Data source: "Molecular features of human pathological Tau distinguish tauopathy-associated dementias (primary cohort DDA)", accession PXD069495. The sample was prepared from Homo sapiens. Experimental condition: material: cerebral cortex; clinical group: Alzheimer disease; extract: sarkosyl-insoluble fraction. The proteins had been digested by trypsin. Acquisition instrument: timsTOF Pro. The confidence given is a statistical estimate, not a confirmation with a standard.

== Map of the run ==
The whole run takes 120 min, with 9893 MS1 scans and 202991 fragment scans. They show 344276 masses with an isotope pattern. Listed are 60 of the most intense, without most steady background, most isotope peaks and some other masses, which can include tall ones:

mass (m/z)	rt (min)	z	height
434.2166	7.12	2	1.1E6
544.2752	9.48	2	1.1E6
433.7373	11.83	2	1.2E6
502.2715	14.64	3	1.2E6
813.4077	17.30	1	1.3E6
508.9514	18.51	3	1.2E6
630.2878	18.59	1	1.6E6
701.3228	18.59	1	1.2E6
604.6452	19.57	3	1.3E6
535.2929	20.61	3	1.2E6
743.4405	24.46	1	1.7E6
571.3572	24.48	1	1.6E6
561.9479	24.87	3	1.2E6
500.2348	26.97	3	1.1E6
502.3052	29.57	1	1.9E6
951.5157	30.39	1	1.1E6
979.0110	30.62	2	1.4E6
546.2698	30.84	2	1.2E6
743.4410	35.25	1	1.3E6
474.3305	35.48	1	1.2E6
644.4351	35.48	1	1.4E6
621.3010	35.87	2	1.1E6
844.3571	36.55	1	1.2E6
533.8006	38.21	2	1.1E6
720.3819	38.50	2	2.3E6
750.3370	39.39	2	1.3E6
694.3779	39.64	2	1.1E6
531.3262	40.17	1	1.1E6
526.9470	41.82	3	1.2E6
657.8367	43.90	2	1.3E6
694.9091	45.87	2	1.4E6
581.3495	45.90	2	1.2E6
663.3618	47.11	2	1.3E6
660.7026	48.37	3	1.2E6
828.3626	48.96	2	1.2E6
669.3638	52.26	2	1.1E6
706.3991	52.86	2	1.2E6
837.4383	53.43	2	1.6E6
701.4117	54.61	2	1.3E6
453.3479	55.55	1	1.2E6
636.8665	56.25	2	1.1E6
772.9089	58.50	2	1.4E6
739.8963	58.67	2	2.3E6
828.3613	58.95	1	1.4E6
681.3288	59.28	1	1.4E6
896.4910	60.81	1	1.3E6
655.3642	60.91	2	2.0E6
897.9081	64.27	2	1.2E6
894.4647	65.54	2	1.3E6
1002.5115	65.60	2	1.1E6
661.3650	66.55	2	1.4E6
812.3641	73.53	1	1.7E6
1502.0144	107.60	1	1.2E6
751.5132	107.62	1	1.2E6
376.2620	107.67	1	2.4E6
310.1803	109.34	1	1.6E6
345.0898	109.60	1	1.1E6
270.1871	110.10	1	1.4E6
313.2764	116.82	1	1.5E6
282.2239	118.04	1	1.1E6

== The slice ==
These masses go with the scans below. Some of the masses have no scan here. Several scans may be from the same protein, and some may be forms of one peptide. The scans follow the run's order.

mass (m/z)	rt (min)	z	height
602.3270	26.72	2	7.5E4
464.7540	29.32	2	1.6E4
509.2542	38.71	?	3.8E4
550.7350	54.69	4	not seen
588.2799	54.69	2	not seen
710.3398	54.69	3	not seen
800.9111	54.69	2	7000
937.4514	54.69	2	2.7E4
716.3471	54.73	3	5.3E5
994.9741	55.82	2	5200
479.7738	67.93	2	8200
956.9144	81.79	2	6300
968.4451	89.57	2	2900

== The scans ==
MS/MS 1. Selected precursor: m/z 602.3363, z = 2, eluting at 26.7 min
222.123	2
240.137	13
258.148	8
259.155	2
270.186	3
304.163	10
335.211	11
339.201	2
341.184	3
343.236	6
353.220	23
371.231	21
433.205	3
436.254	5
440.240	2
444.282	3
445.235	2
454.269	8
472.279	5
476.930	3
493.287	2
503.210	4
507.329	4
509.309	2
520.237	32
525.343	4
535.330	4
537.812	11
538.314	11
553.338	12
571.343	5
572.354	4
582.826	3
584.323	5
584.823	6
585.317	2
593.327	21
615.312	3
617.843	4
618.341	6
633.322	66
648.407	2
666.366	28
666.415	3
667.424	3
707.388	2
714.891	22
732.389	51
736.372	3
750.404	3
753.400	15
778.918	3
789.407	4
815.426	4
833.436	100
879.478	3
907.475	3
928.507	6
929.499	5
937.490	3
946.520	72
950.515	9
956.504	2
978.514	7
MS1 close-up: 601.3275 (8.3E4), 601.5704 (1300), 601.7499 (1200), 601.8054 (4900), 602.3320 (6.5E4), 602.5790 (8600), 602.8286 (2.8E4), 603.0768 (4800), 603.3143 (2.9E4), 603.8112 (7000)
Peptide call: EKLTVLSEER - 0.99
Source protein: Spectrin alpha chain, non-erythrocytic 1 (SPTAN1, Q13813)
Assignments: 240.137 b2-H2O; 258.148 b2; 304.163 y2; 343.236 a3; 353.220 b3-H2O; 371.231 b3; 433.205 y3; 444.282 a4; 454.269 b4-H2O; 472.279 b4; 503.210 y4-NH3; 520.237 y4; 537.812 y9 2+; 538.314 y9 2+ M+1; 553.338 b5-H2O; 571.343 b5; 593.327 parent-H2O 2+; 615.312 y5-H2O; 633.322 y5; 666.415 b6-H2O; 732.389 y6; 815.426 y7-H2O; 833.436 y7; 928.507 y8-H2O; 929.499 y8-NH3; 946.520 y8

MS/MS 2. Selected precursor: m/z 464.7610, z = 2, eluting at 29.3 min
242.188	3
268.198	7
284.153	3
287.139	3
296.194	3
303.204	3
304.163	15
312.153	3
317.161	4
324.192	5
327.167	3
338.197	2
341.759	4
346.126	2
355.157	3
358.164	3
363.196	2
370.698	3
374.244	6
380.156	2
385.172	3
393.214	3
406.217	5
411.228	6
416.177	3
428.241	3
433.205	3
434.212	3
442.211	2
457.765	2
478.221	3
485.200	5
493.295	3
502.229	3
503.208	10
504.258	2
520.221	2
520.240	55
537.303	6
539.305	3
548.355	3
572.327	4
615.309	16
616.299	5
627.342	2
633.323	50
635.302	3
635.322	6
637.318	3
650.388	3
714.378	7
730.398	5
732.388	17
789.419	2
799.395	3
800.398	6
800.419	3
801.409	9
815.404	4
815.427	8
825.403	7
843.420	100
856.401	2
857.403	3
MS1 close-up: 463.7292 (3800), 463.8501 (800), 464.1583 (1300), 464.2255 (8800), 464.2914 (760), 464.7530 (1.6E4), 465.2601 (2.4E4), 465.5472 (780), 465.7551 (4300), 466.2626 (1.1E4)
Compared with scan 1, the neutral mass is about 275.15 Da lighter. The peaks in common include scan 1's y2, y3, y4, y5 and y6. Shifted by that mass: scan 1's b5 to 296.194 (b3 here).
Peptide call: LT[Dehydrated]VLSEER - 0.90
Source protein: Spectrin alpha chain, non-erythrocytic 1 (SPTAN1, Q13813)
Assignments: 268.198 a3; 287.139 y2-NH3; 296.194 b3; 304.163 y2; 317.161 y5 2+; 346.126 internal SEE; 416.177 y3-NH3; 433.205 y3; 502.229 y4-H2O; 503.208 y4-NH3; 520.240 y4; 615.309 y5-H2O; 616.299 y5-NH3; 633.323 y5; 714.378 y6-H2O; 732.388 y6; 815.427 y7

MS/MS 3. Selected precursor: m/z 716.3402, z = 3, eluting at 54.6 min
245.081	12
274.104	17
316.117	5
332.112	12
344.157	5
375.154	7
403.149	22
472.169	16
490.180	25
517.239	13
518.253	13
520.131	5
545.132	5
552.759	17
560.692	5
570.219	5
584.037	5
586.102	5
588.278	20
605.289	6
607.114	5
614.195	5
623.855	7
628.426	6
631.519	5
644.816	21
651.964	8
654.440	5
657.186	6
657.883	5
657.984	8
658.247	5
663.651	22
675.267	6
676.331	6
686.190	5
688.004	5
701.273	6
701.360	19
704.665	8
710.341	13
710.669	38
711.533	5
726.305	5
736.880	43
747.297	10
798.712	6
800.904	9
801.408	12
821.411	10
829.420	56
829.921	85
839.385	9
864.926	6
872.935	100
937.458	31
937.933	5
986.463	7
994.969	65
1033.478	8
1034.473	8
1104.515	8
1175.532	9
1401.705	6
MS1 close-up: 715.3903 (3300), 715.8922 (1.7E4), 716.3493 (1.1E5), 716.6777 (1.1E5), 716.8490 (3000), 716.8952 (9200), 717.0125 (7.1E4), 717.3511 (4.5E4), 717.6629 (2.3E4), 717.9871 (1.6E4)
Peptide call: SADESGQALLAAGHYASDEVR - 0.99
Source protein: Spectrin alpha chain, non-erythrocytic 1 (SPTAN1, Q13813)
Assignments: 274.104 b3; 316.117 internal ADE; 332.112 internal DES; 344.157 internal SGQA; 375.154 a4; 403.149 b4; 472.169 b5-H2O; 490.180 b5; 517.239 y9 2+; 518.253 y4; 552.759 y10 2+; 588.278 y11 2+; 605.289 y5; 644.816 y12 2+; 663.651 y19 3+; 675.267 b7; 676.331 y6; 701.360 y13 2+; 710.341 parent-H2O 3+; 710.669 parent-NH3 3+; 736.880 y14 2+; 800.904 y15 2+; 801.408 y15 2+ M+1; 829.420 y16 2+; 829.921 y16 2+ M+1; 839.385 y7; 872.935 y17 2+; 937.458 y18 2+; 986.463 y19-NH3 2+; 994.969 y19 2+; 1033.478 y9; 1034.473 y9 M+1; 1104.515 y10; 1175.532 y11; 1401.705 y13

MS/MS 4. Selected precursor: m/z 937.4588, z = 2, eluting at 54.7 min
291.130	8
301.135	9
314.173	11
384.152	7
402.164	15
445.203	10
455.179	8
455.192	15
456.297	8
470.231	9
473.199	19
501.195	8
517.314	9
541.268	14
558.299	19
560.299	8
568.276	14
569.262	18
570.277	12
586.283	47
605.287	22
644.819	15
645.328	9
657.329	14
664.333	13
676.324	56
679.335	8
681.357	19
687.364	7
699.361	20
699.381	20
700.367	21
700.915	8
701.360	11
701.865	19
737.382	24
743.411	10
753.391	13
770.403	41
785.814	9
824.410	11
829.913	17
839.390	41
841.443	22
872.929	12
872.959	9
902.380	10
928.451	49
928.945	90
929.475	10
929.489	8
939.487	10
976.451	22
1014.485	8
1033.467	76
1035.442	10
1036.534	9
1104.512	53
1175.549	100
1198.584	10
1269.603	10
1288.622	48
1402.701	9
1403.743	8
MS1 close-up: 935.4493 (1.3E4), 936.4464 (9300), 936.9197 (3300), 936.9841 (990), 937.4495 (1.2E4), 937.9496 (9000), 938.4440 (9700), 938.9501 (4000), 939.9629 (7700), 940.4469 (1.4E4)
Against scan 3, this peptide measures about 273.10 Da lighter. Shared peaks include scan 3's y6, y7, y9, y10, y11, y12 2+, y13 2+ and y17 2+. Moved by the same mass: that scan's b7 to 402.164 (b4 here).
Peptide call: ESGQALLAAGHYASDEVR - 0.99
Source protein: Spectrin alpha chain, non-erythrocytic 1 (SPTAN1, Q13813)
Assignments: 384.152 b4-H2O; 402.164 b4; 445.203 a5; 455.192 b5-H2O; 473.199 b5; 568.276 b6-H2O; 569.262 b6-NH3; 586.283 b6; 605.287 y5; 644.819 y12 2+; 676.324 y6; 681.357 b7-H2O; 699.361 b7; 701.360 y13 2+; 701.865 y13 2+ M+1; 770.403 b8; 824.410 b9-NH3; 839.390 y7; 841.443 b9; 872.929 y17 2+; 928.451 parent-H2O 2+; 928.945 parent-NH3 2+; 976.451 y8; 1033.467 y9; 1104.512 y10; 1175.549 y11; 1198.584 b12; 1269.603 b13; 1288.622 y12

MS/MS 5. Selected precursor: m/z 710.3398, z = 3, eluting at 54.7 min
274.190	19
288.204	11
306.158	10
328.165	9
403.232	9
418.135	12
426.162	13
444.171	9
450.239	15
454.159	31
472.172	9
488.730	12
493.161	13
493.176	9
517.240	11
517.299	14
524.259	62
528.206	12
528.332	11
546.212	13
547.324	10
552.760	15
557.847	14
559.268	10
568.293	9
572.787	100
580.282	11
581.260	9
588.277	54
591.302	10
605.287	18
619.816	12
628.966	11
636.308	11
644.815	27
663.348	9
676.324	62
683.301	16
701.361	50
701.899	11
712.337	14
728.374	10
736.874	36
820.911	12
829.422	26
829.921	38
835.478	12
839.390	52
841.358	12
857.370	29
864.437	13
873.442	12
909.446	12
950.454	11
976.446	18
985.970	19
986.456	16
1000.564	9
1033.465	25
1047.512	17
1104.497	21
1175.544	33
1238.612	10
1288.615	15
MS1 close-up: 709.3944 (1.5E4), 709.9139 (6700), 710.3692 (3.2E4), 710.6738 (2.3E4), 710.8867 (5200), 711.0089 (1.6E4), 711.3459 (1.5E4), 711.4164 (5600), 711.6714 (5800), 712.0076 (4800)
Peptide call: SADES[Dehydrated]GQALLAAGHYASDEVR - 0.30; or SAD[Dehydrated]ESGQALLAAGHYASDEVR - 0.30; or SADE[Dehydrated]SGQALLAAGHYASDEVR - 0.20; or S[Dehydrated]ADESGQALLAAGHYASDEVR - 0.05
Localization is not certain.
Source protein: Spectrin alpha chain, non-erythrocytic 1 (SPTAN1, Q13813)
Assignments (top candidate): 274.190 y2; 403.232 y3; 444.171 a5; 454.159 b5-H2O; 472.172 b5; 488.730 y8 2+; 517.240 y9 2+; 552.760 y10 2+; 588.277 y11 2+; 605.287 y5; 636.308 y12-NH3 2+; 644.815 y12 2+; 676.324 y6; 701.361 y13 2+; 728.374 y14-NH3 2+; 736.874 y14 2+; 820.911 y16-NH3 2+; 829.422 y16 2+; 829.921 y16 2+ M+1; 839.390 y7; 841.358 b9; 976.446 y8; 985.970 y19 2+; 1033.465 y9; 1104.497 y10; 1175.544 y11; 1288.615 y12

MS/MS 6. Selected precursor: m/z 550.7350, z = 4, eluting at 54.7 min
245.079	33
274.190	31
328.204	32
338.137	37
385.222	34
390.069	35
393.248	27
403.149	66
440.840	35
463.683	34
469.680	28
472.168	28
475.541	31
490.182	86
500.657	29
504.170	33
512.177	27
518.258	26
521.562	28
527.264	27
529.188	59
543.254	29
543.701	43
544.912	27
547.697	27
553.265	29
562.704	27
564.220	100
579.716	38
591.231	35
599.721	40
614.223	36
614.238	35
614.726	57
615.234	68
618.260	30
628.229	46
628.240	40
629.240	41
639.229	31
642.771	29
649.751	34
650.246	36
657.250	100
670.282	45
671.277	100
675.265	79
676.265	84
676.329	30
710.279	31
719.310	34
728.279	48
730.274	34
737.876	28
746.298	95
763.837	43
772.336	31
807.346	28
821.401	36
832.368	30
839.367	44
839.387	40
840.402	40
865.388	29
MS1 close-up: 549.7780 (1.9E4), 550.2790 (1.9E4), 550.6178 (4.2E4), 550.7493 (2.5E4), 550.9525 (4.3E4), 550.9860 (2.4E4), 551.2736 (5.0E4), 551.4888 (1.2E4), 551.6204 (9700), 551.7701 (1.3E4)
Peptide call: no peptide assigned

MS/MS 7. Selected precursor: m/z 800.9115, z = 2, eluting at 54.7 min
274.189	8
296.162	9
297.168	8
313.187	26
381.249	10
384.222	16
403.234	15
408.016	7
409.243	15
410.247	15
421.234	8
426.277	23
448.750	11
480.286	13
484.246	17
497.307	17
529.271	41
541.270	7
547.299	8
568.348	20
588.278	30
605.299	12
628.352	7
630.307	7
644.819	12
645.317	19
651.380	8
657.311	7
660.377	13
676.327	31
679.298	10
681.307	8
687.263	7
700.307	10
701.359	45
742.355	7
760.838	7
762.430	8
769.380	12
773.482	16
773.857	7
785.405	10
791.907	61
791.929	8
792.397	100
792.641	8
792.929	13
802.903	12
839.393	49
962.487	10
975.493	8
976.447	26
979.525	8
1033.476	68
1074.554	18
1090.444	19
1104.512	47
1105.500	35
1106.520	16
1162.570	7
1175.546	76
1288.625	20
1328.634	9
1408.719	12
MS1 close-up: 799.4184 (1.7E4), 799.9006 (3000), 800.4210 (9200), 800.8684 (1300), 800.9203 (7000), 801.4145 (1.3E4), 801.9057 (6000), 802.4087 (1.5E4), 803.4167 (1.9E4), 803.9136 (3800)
Against scan 4, the neutral mass is about 273.09 Da lighter. The peaks in common include that scan's y7, y8, y9, y10, y11, y12, y12 2+ and y13 2+. Moved by the same mass: scan 4's b6 to 313.187 (b3 here), b7 to 426.277 (b4 here), b8 to 497.307 (b5 here), b9 to 568.348 (b6 here).
Peptide call: QALLAAGHYASDEVR - 0.99
Source protein: Spectrin alpha chain, non-erythrocytic 1 (SPTAN1, Q13813)
Assignments: 274.189 y2; 296.162 b3-NH3; 313.187 b3; 403.234 y3; 409.243 b4-NH3; 426.277 b4; 480.286 b5-NH3; 497.307 b5; 568.348 b6; 588.278 y11 2+; 605.299 y5; 644.819 y12 2+; 645.317 y12 2+ M+1; 676.327 y6; 701.359 y13 2+; 762.430 b8; 791.907 parent-H2O 2+; 792.397 parent-NH3 2+; 839.393 y7; 976.447 y8; 1033.476 y9; 1104.512 y10; 1175.546 y11; 1288.625 y12

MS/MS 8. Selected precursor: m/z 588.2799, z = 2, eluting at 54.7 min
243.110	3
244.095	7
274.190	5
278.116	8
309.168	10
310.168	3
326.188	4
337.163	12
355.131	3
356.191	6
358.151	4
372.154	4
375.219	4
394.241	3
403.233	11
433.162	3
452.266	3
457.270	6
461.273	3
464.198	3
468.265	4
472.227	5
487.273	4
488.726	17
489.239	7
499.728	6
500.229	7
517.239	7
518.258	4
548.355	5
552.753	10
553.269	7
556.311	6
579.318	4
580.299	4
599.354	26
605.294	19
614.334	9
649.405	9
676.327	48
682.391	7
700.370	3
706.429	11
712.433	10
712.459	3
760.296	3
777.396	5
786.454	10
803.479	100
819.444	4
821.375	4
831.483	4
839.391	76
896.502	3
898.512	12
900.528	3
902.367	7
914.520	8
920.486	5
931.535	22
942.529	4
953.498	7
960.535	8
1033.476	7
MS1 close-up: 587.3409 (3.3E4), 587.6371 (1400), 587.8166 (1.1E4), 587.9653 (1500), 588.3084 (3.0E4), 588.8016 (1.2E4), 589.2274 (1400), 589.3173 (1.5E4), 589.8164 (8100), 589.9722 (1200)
Against scan 7, the neutral mass is about 425.26 Da lighter. Shared peaks include that scan's y2, y3, y5, y6, y7 and y9. Moved by the same mass, divided by the ion's charge: that scan's b8 to 337.163 (b4 here), y13 2+ to 488.726 (y8 2+ here).
Peptide call: AAGHYASDEVR - 0.99
Source protein: Spectrin alpha chain, non-erythrocytic 1 (SPTAN1, Q13813)
Assignments: 274.190 y2; 309.168 a4; 337.163 b4; 358.151 internal GHY; 403.233 y3; 488.726 y8 2+; 500.229 b5; 517.239 y9 2+; 518.258 y4; 552.753 y10 2+; 605.294 y5; 676.327 y6; 821.375 y7-H2O; 839.391 y7; 902.367 b9; 1033.476 y9

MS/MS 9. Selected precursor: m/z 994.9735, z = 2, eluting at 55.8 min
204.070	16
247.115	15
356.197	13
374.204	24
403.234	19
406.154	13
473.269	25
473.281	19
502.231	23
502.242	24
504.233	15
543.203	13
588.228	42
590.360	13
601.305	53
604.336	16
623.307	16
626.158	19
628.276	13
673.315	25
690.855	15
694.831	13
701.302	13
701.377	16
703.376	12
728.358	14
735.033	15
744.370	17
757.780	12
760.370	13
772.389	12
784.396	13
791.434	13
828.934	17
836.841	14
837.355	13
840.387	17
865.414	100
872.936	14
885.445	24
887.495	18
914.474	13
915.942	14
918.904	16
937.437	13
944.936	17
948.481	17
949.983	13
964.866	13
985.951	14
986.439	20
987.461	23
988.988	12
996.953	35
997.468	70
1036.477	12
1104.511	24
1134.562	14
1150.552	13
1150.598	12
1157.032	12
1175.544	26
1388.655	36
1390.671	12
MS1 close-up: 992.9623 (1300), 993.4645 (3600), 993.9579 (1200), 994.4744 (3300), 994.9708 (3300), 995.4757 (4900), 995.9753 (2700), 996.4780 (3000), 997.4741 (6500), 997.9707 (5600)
Relative to scan 4, the neutral mass is about 115.03 Da heavier. The peaks in common include that scan's y10, y11 and y17 2+. Moved by the same mass: that scan's b5 to 588.228 (b6 here), b8 to 885.445 (b9 here).
Peptide call: DESGQALLAAGHYASDEVR - 0.75; or other - 0.25
Source protein: Spectrin alpha chain, non-erythrocytic 1 (SPTAN1, Q13813), if the peptide is right
Assignments: 403.234 y3; 588.228 b6; 728.358 y14-NH3 2+; 872.936 y17 2+; 885.445 b9; 1104.511 y10; 1150.552 b12; 1175.544 y11

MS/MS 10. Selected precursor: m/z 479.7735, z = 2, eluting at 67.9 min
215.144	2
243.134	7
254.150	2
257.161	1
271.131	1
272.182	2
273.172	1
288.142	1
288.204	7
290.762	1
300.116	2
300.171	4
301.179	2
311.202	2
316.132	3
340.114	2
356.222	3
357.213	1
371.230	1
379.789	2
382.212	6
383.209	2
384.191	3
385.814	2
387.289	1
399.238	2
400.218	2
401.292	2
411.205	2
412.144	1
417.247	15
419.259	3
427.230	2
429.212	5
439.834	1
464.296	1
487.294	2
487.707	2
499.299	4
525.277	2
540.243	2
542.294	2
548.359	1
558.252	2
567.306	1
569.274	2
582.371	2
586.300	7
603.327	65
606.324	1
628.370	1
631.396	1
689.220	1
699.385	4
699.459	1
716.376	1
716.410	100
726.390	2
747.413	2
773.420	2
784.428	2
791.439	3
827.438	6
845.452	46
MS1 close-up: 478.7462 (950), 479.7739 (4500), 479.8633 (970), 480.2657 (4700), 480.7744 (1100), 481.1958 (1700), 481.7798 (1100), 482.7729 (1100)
Peptide call: LELWELR - 0.99
Source protein: Spectrin alpha chain, non-erythrocytic 1 (SPTAN1, Q13813) (or a close relative)
Assignments: 243.134 b2; 288.204 y2; 300.171 internal LW; 316.132 internal WE; 356.222 b3; 399.238 y3-H2O; 400.218 y3-NH3; 411.205 internal ELW-H2O; 417.247 y3; 429.212 internal ELW; 542.294 b4; 586.300 y4-NH3; 603.327 y4; 699.385 y5-NH3; 716.410 y5; 784.428 b6; 827.438 y6-H2O; 845.452 y6

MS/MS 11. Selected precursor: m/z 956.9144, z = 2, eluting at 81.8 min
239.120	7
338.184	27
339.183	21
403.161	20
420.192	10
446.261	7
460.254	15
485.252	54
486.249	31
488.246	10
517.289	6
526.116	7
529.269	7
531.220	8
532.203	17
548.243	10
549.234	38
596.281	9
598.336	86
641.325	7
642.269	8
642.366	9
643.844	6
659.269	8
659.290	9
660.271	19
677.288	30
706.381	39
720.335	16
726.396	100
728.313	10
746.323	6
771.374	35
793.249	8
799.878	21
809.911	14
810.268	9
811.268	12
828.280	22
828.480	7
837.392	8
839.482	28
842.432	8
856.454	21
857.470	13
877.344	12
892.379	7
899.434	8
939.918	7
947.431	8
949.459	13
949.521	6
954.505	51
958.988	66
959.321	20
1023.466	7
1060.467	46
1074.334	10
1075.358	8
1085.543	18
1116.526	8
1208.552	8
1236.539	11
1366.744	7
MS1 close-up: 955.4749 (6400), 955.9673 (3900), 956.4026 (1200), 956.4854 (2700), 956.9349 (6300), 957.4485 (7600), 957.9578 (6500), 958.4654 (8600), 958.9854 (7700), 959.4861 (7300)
Peptide call: QQYEQC[Trioxidation]MDLQLFYR - 0.90
Source protein: Spectrin alpha chain, non-erythrocytic 1 (SPTAN1, Q13813)
Assignments: 338.184 y2; 403.161 b3-NH3; 420.192 b3; 485.252 y3; 531.220 b4-H2O; 532.203 b4-NH3; 549.234 b4; 598.336 y4; 659.269 b5-H2O; 660.271 b5-NH3; 677.288 b5; 726.396 y5; 810.268 b6-H2O; 811.268 b6-NH3; 828.280 b6; 839.482 y6; 954.505 y7; 959.321 b7; 1074.334 b8; 1085.543 y8; 1236.539 y9

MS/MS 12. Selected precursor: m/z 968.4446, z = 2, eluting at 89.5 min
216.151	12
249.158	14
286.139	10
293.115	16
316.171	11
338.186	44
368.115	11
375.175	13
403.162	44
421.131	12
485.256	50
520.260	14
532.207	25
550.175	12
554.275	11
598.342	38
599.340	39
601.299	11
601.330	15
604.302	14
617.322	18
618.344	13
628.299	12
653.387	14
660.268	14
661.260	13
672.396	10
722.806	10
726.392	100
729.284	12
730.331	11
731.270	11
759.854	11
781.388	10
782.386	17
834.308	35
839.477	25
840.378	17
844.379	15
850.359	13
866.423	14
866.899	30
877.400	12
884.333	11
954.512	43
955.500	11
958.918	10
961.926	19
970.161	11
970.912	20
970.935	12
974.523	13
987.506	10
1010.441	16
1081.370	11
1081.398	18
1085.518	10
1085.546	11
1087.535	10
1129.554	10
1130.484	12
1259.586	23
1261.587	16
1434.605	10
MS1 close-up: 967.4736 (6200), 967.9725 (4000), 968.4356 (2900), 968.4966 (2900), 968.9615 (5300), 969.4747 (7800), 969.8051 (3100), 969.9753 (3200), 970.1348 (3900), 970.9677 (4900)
Relative to scan 11, the neutral mass is about 23.06 Da heavier. The peaks in common include scan 11's y2, y3, y4, y5, y6, y7 and y8. Shifted by that mass: scan 11's y9 to 1259.586.
Peptide call: QQYEQC[Propionamide]MDLQLFYR - 0.99
Source protein: Spectrin alpha chain, non-erythrocytic 1 (SPTAN1, Q13813)
Assignments: 293.115 internal YE; 338.186 y2; 403.162 b3-NH3; 485.256 y3; 532.207 b4-NH3; 598.342 y4; 660.268 b5-NH3; 726.392 y5; 834.308 b6-NH3; 839.477 y6; 840.378 y12 2+; 954.512 y7; 1085.546 y8; 1259.586 y9; 1434.605 b11-NH3

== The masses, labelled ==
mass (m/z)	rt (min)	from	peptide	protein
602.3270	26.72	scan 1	EKLTVLSEER	SPTAN1
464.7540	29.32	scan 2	LT[Dehydrated]VLSEER	SPTAN1
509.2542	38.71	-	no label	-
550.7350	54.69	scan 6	no label	-
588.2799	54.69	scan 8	AAGHYASDEVR	SPTAN1
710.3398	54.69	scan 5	SADES[Dehydrated]GQALLAAGHYASDEVR (site uncertain)	SPTAN1
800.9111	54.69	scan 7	QALLAAGHYASDEVR	SPTAN1
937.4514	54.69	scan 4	ESGQALLAAGHYASDEVR	SPTAN1
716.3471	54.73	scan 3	SADESGQALLAAGHYASDEVR	SPTAN1
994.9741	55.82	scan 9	DESGQALLAAGHYASDEVR (uncertain)	SPTAN1, if the peptide is right
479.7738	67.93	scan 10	LELWELR	SPTAN1 (or a close relative)
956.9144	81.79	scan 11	QQYEQC[Trioxidation]MDLQLFYR	SPTAN1
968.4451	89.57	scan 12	QQYEQC[Propionamide]MDLQLFYR	SPTAN1

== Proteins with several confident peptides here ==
- Scans 1, 2, 3, 4, 5, 7, 8, 10, 11 and 12: 8 peptides of Spectrin alpha chain, non-erythrocytic 1 (SPTAN1, Q13813). These scans cover residues 419-449, 453-459 and 461-474 of its 2472 residues. 1 of the peptides could also come from a close relative. Scan 9 may belong here too.